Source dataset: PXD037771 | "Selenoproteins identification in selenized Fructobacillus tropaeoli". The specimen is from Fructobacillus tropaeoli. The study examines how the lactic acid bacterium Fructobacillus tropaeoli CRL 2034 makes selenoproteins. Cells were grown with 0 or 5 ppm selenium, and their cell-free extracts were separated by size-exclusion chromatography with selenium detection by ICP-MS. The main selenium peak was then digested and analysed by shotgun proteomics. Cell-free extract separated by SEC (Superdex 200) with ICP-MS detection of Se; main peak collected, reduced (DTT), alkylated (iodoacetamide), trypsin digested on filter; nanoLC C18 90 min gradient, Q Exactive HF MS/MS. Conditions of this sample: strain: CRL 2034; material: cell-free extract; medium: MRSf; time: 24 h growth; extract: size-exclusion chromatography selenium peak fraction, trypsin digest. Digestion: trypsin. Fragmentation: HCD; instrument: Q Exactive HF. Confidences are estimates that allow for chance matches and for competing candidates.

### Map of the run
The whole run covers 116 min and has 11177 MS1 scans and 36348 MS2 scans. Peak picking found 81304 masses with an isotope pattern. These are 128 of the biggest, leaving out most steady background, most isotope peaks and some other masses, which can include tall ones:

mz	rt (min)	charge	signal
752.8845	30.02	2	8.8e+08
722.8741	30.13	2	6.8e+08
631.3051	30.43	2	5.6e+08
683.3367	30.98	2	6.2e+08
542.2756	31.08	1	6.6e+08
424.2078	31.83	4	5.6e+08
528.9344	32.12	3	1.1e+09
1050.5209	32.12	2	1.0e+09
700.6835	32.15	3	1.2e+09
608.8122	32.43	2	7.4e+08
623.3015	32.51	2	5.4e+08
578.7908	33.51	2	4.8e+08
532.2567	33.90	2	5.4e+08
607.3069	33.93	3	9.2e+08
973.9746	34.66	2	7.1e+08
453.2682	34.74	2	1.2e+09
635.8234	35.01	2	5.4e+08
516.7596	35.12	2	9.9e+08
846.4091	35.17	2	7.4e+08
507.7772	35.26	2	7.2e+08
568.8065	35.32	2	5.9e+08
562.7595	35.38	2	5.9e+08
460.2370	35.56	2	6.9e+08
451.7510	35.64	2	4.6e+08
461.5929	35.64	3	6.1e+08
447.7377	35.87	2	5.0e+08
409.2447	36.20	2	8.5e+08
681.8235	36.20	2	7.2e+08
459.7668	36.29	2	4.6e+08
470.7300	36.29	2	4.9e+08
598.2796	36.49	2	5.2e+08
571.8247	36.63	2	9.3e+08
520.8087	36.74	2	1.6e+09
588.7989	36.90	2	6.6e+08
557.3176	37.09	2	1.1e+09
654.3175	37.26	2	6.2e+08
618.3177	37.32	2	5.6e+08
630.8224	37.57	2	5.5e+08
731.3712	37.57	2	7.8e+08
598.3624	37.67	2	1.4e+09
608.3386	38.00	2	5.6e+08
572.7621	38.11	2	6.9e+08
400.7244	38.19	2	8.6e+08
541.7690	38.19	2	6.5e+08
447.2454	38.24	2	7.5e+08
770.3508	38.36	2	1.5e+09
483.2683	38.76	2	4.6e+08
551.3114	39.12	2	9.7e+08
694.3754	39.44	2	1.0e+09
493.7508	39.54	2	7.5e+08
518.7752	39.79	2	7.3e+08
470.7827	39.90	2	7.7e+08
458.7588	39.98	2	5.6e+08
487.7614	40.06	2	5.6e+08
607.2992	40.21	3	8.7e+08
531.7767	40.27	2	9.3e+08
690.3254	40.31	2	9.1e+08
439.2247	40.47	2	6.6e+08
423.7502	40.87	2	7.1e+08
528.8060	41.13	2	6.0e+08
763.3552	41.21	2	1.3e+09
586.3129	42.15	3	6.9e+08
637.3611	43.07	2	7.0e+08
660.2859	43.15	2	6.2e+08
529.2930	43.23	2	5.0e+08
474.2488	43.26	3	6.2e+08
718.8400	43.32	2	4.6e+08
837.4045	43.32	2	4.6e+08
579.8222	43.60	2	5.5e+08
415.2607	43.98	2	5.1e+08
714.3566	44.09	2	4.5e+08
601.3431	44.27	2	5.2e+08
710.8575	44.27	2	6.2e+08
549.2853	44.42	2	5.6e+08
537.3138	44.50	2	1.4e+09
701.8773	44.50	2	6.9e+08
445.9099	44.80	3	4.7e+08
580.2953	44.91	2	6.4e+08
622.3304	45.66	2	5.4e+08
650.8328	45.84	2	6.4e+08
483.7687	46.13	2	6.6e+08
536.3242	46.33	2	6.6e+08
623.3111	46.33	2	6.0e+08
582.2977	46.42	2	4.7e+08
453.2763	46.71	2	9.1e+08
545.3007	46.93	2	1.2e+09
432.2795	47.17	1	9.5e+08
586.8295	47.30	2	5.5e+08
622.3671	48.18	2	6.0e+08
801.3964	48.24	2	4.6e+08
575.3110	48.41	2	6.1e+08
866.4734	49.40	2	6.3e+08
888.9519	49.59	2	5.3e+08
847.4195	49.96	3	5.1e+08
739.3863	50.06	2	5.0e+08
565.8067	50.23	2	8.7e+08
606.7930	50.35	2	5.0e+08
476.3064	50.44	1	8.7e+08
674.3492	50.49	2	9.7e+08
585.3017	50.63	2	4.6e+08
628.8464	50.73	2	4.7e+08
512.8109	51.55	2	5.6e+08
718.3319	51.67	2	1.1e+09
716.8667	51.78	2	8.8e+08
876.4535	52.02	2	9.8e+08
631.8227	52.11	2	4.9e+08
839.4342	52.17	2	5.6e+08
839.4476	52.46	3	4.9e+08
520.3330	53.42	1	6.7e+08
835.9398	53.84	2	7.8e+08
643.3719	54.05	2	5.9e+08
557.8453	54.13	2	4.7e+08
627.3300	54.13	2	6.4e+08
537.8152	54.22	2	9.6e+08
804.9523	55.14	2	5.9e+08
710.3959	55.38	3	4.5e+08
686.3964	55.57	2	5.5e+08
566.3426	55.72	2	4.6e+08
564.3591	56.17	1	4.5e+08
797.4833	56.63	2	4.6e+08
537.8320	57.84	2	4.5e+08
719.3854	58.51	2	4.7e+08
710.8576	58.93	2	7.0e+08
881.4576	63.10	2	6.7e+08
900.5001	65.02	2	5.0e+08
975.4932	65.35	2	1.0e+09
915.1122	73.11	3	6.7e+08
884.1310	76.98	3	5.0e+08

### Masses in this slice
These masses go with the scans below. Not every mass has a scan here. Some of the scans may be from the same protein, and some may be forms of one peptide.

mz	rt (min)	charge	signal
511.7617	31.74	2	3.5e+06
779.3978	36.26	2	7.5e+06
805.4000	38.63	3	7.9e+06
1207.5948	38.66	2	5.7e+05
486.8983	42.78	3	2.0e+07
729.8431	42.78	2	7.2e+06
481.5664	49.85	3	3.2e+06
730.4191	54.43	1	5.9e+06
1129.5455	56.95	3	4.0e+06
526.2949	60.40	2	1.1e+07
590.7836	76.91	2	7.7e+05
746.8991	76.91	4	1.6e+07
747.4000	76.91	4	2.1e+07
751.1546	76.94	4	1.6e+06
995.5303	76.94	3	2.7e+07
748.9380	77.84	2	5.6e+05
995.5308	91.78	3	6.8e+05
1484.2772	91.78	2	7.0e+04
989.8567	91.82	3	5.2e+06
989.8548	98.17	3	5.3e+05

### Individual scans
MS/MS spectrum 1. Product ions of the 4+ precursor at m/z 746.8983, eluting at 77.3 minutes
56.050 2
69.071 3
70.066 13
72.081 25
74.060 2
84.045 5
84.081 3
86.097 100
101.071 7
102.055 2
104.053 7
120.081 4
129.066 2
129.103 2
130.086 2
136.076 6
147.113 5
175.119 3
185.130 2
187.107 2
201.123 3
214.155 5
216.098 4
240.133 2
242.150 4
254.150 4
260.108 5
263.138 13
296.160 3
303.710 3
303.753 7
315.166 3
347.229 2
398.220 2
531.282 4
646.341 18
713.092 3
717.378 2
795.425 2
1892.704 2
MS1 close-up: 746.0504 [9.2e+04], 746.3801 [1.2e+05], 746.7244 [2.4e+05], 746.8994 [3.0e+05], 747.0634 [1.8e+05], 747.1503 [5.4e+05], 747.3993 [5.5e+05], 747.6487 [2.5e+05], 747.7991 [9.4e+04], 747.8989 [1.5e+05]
Annotated peaks:
mz,ion
147.11,y1
74.06,y1 2+
347.23,y3
646.34,y6
242.15,b2
129.10,y1-H2O
130.09,y1-NH3
531.28,y5-H2O
296.16,b3-NH3
101.07,a1
214.16,a2
185.13,int. IA
187.11,int. SV
201.12,int. SL
216.10,int. QS
260.11,int. MQ
70.07,immonium P
72.08,immonium V
84.05,immonium Q-NH3
84.08,immonium K-NH3
86.10,immonium L/I
104.05,immonium M
Plausible peptides:
  QIAASLGTAILASVMQSQINNNLPSDSLK - tentative
From: MFS family (AraJ) (FTRO_0070430, A0A3F3HCB3), if the peptide is right

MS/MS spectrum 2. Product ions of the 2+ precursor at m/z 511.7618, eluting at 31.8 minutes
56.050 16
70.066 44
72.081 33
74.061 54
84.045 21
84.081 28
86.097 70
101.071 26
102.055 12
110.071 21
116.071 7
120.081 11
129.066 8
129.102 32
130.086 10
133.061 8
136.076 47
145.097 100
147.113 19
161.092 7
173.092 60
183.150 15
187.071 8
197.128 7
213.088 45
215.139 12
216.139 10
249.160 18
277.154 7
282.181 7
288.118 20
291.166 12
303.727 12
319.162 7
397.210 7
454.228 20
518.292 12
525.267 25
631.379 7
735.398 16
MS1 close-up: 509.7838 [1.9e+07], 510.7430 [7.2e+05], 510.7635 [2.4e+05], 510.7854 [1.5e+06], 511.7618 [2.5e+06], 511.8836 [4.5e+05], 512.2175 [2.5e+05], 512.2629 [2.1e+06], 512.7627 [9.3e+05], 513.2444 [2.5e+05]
Annotated peaks:
mz,ion
147.11,y1
291.17,y3
454.23,y4
525.27,y5
735.40,y7
173.09,b2
288.12,b3
129.10,y1-H2O
130.09,y1-NH3
74.06,a1
145.10,a2
187.07,int. AD
213.09,int. DP
282.18,int. PIA
397.21,int. ADPI
70.07,immonium P
84.08,immonium K-NH3
86.10,immonium L/I
136.08,immonium Y
Plausible peptides:
  TADPIAYGSK - firm
From: MFS family (AraJ) (FTRO_0070430, A0A3F3HCB3)

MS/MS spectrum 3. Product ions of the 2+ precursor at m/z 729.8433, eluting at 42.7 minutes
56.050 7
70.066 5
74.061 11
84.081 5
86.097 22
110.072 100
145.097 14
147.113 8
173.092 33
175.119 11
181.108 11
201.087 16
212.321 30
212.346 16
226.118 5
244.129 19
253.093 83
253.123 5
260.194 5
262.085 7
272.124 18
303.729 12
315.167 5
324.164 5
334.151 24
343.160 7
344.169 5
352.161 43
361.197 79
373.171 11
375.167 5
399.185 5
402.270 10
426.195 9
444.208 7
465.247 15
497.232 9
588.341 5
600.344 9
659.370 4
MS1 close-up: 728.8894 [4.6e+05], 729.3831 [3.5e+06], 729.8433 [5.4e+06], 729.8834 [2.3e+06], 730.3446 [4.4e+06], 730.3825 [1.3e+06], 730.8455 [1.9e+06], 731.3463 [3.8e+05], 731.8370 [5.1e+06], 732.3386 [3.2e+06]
Annotated peaks:
mz,ion
175.12,y1
361.20,y2
253.09,b2
352.16,b3
465.25,b4
344.17,y2-NH3
334.15,b3-H2O
324.16,a3
315.17,int. TVGG
74.06,immonium T
86.10,immonium L/I
110.07,immonium H
Plausible peptides:
  HDVLGM[+15.9949]TVGGDWR - good
From: MFS family (AraJ) (FTRO_0070430, A0A3F3HCB3)

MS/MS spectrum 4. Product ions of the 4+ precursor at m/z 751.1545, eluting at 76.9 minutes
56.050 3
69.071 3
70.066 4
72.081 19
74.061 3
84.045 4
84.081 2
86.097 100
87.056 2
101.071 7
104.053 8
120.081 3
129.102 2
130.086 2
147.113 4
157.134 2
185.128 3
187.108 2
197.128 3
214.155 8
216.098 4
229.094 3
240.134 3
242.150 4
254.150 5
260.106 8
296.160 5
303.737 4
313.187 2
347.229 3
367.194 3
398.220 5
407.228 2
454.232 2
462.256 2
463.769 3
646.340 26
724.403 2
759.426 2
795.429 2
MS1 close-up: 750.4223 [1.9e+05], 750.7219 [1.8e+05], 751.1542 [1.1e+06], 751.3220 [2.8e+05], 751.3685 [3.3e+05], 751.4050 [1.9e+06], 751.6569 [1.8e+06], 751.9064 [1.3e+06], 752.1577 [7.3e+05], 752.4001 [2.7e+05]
Annotated peaks:
mz,ion
147.11,y1
74.06,y1 2+
347.23,y3
462.26,y4
646.34,y6
759.43,y7
242.15,b2
313.19,b3
129.10,y1-H2O
130.09,y1-NH3
296.16,b3-NH3
367.19,b4-NH3
454.23,b5-NH3
724.40,b8-H2O
795.43,b9-H2O
101.07,a1
214.16,a2
157.13,int. IA-CO
185.13,int. IA
187.11,int. SV
216.10,int. QS
229.09,int. NN
70.07,immonium P
72.08,immonium V
84.05,immonium Q-NH3
84.08,immonium K-NH3
86.10,immonium L/I
87.06,immonium N
104.05,immonium M
Plausible peptides:
  QIAASLGTAILASVM[+15.9949]QSQINNNLPSDSLK at M+1 - fair
From: MFS family (AraJ) (FTRO_0070430, A0A3F3HCB3), if the peptide is right

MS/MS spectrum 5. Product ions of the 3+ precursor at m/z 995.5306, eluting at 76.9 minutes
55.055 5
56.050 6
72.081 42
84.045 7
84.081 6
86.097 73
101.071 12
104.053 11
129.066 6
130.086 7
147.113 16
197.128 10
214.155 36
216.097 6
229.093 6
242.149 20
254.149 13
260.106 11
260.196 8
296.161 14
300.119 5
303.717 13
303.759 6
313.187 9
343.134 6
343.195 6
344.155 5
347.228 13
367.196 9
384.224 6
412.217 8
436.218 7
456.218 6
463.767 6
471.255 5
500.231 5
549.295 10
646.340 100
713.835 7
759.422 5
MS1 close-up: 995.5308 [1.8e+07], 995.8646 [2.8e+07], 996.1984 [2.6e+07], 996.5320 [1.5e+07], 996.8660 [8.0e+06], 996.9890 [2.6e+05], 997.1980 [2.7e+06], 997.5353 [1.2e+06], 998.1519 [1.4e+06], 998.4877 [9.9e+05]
Annotated peaks:
mz,ion
147.11,y1
260.20,y2
347.23,y3
646.34,y6
759.42,y7
242.15,b2
313.19,b3
384.22,b4
471.26,b5
130.09,y1-NH3
296.16,b3-NH3
367.20,b4-NH3
101.07,a1
214.16,a2
216.10,int. QS
229.09,int. NN
260.11,int. MQ
300.12,int. PSD
343.13,int. NNN
343.20,int. IAAS
344.16,int. QSQ
412.22,int. NLPS
456.22,int. INNN
500.23,int. PSDSL
72.08,immonium V
84.05,immonium Q-NH3
84.08,immonium K-NH3
86.10,immonium L/I
104.05,immonium M
Plausible peptides:
  QIAASLGTAILASVMQSQINNNLPSDSLK - good
From: MFS family (AraJ) (FTRO_0070430, A0A3F3HCB3)

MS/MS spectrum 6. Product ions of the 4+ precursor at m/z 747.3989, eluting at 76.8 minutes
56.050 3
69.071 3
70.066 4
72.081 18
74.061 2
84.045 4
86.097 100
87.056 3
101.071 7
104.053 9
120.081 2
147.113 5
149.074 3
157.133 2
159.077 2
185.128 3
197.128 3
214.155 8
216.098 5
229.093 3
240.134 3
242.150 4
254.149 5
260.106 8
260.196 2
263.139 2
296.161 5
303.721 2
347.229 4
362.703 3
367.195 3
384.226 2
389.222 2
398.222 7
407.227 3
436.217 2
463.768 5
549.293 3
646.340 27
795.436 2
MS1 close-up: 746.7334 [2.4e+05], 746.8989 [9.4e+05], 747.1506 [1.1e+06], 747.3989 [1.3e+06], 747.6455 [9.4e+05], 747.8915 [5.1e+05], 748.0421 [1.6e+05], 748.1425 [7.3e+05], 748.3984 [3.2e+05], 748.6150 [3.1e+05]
Annotated peaks:
mz,ion
147.11,y1
74.06,y1 2+
260.20,y2
347.23,y3
549.29,y5
646.34,y6
242.15,b2
384.23,b4
296.16,b3-NH3
367.20,b4-NH3
795.44,b9-H2O
101.07,a1
214.16,a2
157.13,int. IA-CO
159.08,int. AS
185.13,int. IA
216.10,int. QS
229.09,int. NN
260.11,int. MQ
70.07,immonium P
72.08,immonium V
84.05,immonium Q-NH3
86.10,immonium L/I
87.06,immonium N
104.05,immonium M
Plausible peptides:
  QIAASLGTAILASVMQSQINNNLPSDSLK at M+2 - fair
From: MFS family (AraJ) (FTRO_0070430, A0A3F3HCB3), if the peptide is right

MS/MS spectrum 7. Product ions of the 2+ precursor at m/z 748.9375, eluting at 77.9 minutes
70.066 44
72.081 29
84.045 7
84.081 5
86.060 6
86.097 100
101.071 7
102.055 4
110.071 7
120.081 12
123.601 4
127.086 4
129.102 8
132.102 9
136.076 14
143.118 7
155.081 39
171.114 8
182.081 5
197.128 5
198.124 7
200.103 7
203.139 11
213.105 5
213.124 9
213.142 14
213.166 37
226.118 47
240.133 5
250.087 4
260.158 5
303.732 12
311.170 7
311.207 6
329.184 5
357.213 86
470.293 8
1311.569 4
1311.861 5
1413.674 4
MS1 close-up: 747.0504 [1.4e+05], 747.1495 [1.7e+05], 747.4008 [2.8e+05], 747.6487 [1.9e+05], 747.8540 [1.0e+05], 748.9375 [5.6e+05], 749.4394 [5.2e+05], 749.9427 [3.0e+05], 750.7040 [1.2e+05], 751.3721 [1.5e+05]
Annotated peaks:
mz,ion
132.10,y1
203.14,y2
260.16,y3
357.21,y4
470.29,y5
171.11,b2
329.18,b4
240.13,b3-H2O
311.17,b4-H2O
143.12,a2
127.09,int. PG-CO
155.08,int. PG
226.12,int. PGA
70.07,immonium P
86.10,immonium L/I
Plausible peptides:
  GLSALNSGLTLLPGAL - good
From: MFS family (AraJ) (FTRO_0070430, A0A3F3HCB3)

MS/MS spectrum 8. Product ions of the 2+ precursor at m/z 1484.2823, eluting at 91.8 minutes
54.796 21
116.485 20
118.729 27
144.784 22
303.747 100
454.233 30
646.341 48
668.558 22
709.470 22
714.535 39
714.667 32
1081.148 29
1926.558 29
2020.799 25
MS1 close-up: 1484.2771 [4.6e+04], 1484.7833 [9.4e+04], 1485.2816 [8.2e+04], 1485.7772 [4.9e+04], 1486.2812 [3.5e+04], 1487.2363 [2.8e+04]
Annotated peaks:
mz,ion
646.34,y6
454.23,b5
Plausible peptides:
  [-17.0265]-QIAASLGTAILASVMQSQINNNLPSDSLK - tentative
From: MFS family (AraJ) (FTRO_0070430, A0A3F3HCB3), if the peptide is right

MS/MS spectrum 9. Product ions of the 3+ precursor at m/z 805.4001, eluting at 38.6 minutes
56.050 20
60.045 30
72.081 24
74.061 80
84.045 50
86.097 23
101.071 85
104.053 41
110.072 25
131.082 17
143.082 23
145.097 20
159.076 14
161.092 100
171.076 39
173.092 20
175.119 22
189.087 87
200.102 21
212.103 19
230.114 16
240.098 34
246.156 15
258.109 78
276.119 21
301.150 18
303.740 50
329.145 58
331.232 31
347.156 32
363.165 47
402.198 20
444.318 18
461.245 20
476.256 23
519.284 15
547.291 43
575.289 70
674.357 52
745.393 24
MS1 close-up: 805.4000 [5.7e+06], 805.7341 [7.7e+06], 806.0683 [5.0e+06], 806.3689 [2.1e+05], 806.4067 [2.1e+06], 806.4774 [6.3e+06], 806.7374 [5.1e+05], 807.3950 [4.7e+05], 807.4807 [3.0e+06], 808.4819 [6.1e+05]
Annotated peaks:
mz,ion
175.12,y1
246.16,y2
461.25,y4
575.29,y5
674.36,y6
745.39,y7
189.09,b2
276.12,b3
347.16,b4
171.08,b2-H2O
258.11,b3-H2O
329.15,b4-H2O
74.06,a1
161.09,a2
131.08,int. SA-CO
145.10,int. TA-CO
159.08,int. SA
173.09,int. TA
200.10,int. AQ
212.10,int. QT-H2O
230.11,int. QT
301.15,int. QTA
60.05,immonium S
72.08,immonium V
84.05,immonium Q-NH3
86.10,immonium L/I
101.07,immonium Q
104.05,immonium M
110.07,immonium H
Plausible peptides:
  TSSAMGALHLNQTAQGTAVNNTAR - good
From: MFS family (AraJ) (FTRO_0070430, A0A3F3HCB3)

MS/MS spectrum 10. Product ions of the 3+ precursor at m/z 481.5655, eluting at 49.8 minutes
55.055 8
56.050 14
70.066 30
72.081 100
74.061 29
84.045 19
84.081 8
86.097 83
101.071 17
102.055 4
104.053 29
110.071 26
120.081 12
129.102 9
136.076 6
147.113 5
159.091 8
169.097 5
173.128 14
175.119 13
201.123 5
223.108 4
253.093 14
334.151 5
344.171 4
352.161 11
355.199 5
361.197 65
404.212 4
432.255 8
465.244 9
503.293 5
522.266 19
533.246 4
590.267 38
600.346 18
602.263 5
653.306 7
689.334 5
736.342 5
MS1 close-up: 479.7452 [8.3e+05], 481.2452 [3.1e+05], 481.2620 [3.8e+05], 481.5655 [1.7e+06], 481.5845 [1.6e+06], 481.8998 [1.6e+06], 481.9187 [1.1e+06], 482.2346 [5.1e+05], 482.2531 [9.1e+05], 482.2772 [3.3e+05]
Relative to scan 3, this peptide measures about 16.00 Da lighter. Shared peaks include that scan's b2, b3, b4, y1 and y2.
Annotated peaks:
mz,ion
175.12,y1
361.20,y2
533.25,y4
590.27,y5
689.33,y6
253.09,b2
352.16,b3
465.24,b4
522.27,b5
653.31,b6
344.17,y2-NH3
334.15,b3-H2O
736.34,b7-H2O
173.13,int. TV-CO
201.12,int. TV
72.08,immonium V
74.06,immonium T
86.10,immonium L/I
104.05,immonium M
110.07,immonium H
159.09,immonium W
Plausible peptides:
  HDVLGMTVGGDWR - firm
From: MFS family (AraJ) (FTRO_0070430, A0A3F3HCB3)

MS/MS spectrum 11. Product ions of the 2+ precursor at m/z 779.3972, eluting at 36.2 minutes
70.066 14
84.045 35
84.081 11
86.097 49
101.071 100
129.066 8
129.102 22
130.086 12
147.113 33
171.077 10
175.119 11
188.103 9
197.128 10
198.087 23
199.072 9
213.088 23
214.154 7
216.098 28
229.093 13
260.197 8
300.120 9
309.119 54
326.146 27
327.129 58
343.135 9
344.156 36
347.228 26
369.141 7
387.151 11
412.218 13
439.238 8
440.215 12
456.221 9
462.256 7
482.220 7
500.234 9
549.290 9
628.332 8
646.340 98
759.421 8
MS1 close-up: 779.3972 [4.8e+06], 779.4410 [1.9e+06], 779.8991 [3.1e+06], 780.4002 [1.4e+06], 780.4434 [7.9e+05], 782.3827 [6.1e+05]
Against scan 5, the neutral mass is about 1426.79 Da lighter. The peaks in common include scan 5's y1, y2, y3, y6 and y7.
Annotated peaks:
mz,ion
147.11,y1
260.20,y2
347.23,y3
462.26,y4
549.29,y5
646.34,y6
759.42,y7
216.10,b2
344.16,b3
129.10,y1-H2O
130.09,y1-NH3
628.33,y6-H2O
198.09,b2-H2O
199.07,b2-NH3
326.15,b3-H2O
327.13,b3-NH3
440.22,b4-NH3
101.07,a1
188.10,a2
229.09,int. NN
300.12,int. PSD
343.14,int. NNN
387.15,int. PSDS
412.22,int. NLPS
456.22,int. INNN
500.23,int. PSDSL
70.07,immonium P
84.05,immonium Q-NH3
84.08,immonium K-NH3
86.10,immonium L/I
Plausible peptides:
  QSQINNNLPSDSLK - firm
From: MFS family (AraJ) (FTRO_0070430, A0A3F3HCB3)

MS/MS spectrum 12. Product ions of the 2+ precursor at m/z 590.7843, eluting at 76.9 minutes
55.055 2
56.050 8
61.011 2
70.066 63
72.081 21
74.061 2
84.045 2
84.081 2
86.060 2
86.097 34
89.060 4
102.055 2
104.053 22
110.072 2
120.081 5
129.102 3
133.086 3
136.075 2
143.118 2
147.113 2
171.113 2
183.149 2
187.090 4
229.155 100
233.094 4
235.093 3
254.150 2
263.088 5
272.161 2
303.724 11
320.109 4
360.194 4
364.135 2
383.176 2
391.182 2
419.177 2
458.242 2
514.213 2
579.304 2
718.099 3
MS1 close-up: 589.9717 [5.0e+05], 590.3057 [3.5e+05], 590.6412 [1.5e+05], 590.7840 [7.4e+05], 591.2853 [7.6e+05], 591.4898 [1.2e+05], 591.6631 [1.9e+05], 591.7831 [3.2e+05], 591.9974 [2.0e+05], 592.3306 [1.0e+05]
Annotated peaks:
mz,ion
229.16,y2
360.19,y3
263.09,b2
320.11,b3
419.18,b4
235.09,a2
391.18,a4
143.12,int. GI-CO
171.11,int. GI
233.09,int. TM
254.15,int. GIT-H2O
272.16,int. GIT
364.14,int. TMM
70.07,immonium P
72.08,immonium V
74.06,immonium T
86.10,immonium L/I
104.05,immonium M
Plausible peptides:
  MMGVGITMMPL - firm
From: MFS family (AraJ) (FTRO_0070430, A0A3F3HCB3)

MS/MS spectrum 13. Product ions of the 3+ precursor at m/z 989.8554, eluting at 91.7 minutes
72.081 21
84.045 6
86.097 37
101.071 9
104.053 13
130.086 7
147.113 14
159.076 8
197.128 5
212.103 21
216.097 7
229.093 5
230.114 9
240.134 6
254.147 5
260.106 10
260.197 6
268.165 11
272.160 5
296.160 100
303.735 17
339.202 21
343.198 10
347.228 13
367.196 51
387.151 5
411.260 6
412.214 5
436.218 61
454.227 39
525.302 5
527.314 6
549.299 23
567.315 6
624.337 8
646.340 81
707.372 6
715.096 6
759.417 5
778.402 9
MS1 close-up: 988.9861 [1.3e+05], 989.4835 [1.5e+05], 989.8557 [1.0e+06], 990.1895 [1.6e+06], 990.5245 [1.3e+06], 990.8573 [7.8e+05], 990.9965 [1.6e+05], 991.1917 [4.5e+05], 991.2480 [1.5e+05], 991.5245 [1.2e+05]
Relative to scan 5, this peptide measures about 17.03 Da lighter. Recurring here: scan 5's y1, y2, y3, y6 and y7. Shifted by that mass: scan 5's b3 to 296.16, b4 to 367.20, b5 to 454.23.
Annotated peaks:
mz,ion
147.11,y1
260.20,y2
347.23,y3
646.34,y6
759.42,y7
296.16,b3
367.20,b4
454.23,b5
567.32,b6
624.34,b7
130.09,y1-NH3
436.22,b5-H2O
549.30,b6-H2O
707.37,b8-H2O
778.40,b9-H2O
84.05,a1
197.13,a2
268.17,a3
339.20,a4
159.08,int. AS
212.10,int. AAS-H2O
216.10,int. QS
229.09,int. NN
230.11,int. AAS
260.11,int. MQ
272.16,int. ASL
343.20,int. IAAS
387.15,int. PSDS
72.08,immonium V
86.10,immonium L/I
101.07,immonium Q
104.05,immonium M
Plausible peptides:
  [-17.0265]-QIAASLGTAILASVMQSQINNNLPSDSLK - good
From: MFS family (AraJ) (FTRO_0070430, A0A3F3HCB3)

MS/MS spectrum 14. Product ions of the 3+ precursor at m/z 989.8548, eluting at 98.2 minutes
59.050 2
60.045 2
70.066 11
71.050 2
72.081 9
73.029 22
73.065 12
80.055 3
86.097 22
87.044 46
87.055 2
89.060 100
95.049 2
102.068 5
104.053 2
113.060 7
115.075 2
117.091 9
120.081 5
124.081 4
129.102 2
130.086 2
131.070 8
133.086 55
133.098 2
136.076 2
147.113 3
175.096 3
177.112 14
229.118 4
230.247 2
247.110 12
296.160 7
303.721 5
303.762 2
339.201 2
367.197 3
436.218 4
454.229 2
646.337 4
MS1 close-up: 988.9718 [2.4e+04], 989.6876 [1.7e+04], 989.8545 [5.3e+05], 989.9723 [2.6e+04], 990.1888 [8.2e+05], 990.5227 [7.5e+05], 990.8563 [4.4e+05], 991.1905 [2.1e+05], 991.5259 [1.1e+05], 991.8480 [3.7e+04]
The same precursor as scan 13, but 6 min later. Shared peaks include scan 13's b3, b4, b5, y1 and y6.
Annotated peaks:
mz,ion
147.11,y1
646.34,y6
296.16,b3
367.20,b4
454.23,b5
129.10,y1-H2O
130.09,y1-NH3
436.22,b5-H2O
339.20,a4
60.05,immonium S
70.07,immonium P
72.08,immonium V
86.10,immonium L/I
87.06,immonium N
104.05,immonium M
Plausible peptides:
  [-17.0265]-QIAASLGTAILASVMQSQINNNLPSDSLK - tentative
From: MFS family (AraJ) (FTRO_0070430, A0A3F3HCB3), if the peptide is right

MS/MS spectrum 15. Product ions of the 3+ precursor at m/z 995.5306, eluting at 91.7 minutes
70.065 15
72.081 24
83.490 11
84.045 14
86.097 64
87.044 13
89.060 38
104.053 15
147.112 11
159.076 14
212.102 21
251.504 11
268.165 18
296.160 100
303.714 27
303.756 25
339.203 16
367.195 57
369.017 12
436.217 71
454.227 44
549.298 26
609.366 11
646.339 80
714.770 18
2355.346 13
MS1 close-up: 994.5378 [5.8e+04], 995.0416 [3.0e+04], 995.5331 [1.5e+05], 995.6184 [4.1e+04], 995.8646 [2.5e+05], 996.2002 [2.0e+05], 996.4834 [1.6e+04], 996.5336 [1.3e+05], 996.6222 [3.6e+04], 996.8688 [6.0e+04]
Relative to scan 11, this peptide measures about 1426.79 Da heavier. Shared peaks include scan 11's y1, y5 and y6.
Annotated peaks:
mz,ion
147.11,y1
549.30,y5
646.34,y6
296.16,b3-NH3
367.20,b4-NH3
454.23,b5-NH3
159.08,int. AS
70.07,immonium P
72.08,immonium V
84.05,immonium Q-NH3
86.10,immonium L/I
104.05,immonium M
Plausible peptides:
  QIAASLGTAILASVMQSQINNNLPSDSLK - tentative
From: MFS family (AraJ) (FTRO_0070430, A0A3F3HCB3), if the peptide is right

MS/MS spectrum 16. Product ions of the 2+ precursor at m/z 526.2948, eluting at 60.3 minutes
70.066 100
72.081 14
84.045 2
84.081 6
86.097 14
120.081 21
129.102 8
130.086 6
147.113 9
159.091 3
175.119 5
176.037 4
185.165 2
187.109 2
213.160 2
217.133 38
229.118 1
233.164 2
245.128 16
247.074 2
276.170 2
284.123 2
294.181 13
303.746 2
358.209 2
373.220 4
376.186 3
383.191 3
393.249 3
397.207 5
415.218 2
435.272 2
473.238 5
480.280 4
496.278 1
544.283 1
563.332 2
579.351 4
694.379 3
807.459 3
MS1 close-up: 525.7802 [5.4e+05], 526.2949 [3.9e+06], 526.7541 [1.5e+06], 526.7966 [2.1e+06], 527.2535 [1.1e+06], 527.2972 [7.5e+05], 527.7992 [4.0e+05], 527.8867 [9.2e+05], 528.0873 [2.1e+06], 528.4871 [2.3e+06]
Annotated peaks:
mz,ion
147.11,y1
294.18,y2
393.25,y3
480.28,y4
579.35,y5
694.38,y6
807.46,y7
245.13,b2
358.21,b3
473.24,b4
129.10,y1-H2O
130.09,y1-NH3
276.17,y2-H2O
217.13,a2
187.11,int. VS
229.12,int. LD
376.19,int. FLD
415.22,int. LDVS
70.07,immonium P
72.08,immonium V
84.08,immonium K-NH3
86.10,immonium L/I
120.08,immonium F
Plausible peptides:
  PFLDVSVFK - firm
From: MFS family (AraJ) (FTRO_0070430, A0A3F3HCB3)

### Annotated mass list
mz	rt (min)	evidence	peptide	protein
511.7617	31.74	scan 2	TADPIAYGSK	MFS family (AraJ) (A0A3F3HCB3)
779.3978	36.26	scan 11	QSQINNNLPSDSLK	MFS family (AraJ) (A0A3F3HCB3)
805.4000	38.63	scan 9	TSSAMGALHLNQTAQGTAVNNTAR	MFS family (AraJ) (A0A3F3HCB3)
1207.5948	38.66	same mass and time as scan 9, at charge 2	TSSAMGALHLNQTAQGTAVNNTAR	MFS family (AraJ) (A0A3F3HCB3)
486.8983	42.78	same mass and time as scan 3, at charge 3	HDVLGM[+15.9949]TVGGDWR	MFS family (AraJ) (A0A3F3HCB3)
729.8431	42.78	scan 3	HDVLGM[+15.9949]TVGGDWR	MFS family (AraJ) (A0A3F3HCB3)
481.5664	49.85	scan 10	HDVLGMTVGGDWR	MFS family (AraJ) (A0A3F3HCB3)
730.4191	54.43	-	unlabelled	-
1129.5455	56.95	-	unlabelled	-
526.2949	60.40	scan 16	PFLDVSVFK	MFS family (AraJ) (A0A3F3HCB3)
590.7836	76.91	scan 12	MMGVGITMMPL	MFS family (AraJ) (A0A3F3HCB3)
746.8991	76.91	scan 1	QIAASLGTAILASVMQSQINNNLPSDSLK (uncertain)	MFS family (AraJ) (A0A3F3HCB3), if the peptide is right
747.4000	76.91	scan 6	QIAASLGTAILASVMQSQINNNLPSDSLK at M+2 (uncertain)	MFS family (AraJ) (A0A3F3HCB3), if the peptide is right
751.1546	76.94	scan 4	QIAASLGTAILASVM[+15.9949]QSQINNNLPSDSLK at M+1 (uncertain)	MFS family (AraJ) (A0A3F3HCB3), if the peptide is right
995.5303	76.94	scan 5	QIAASLGTAILASVMQSQINNNLPSDSLK	MFS family (AraJ) (A0A3F3HCB3)
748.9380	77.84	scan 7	GLSALNSGLTLLPGAL	MFS family (AraJ) (A0A3F3HCB3)
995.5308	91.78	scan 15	QIAASLGTAILASVMQSQINNNLPSDSLK (uncertain)	MFS family (AraJ) (A0A3F3HCB3), if the peptide is right
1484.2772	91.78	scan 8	[-17.0265]-QIAASLGTAILASVMQSQINNNLPSDSLK (uncertain)	MFS family (AraJ) (A0A3F3HCB3), if the peptide is right
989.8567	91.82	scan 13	[-17.0265]-QIAASLGTAILASVMQSQINNNLPSDSLK	MFS family (AraJ) (A0A3F3HCB3)
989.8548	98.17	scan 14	[-17.0265]-QIAASLGTAILASVMQSQINNNLPSDSLK (uncertain)	MFS family (AraJ) (A0A3F3HCB3), if the peptide is right

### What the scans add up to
- Scans 2, 3, 5, 7, 9, 10, 11, 12, 13 and 16: 8 peptides of MFS family (AraJ) (FTRO_0070430, A0A3F3HCB3). These scans cover residues 170-182, 271-279, 313-328 and 384-457 of its 502 residues. Scans 1, 4, 6, 8, 14 and 15 may belong here too.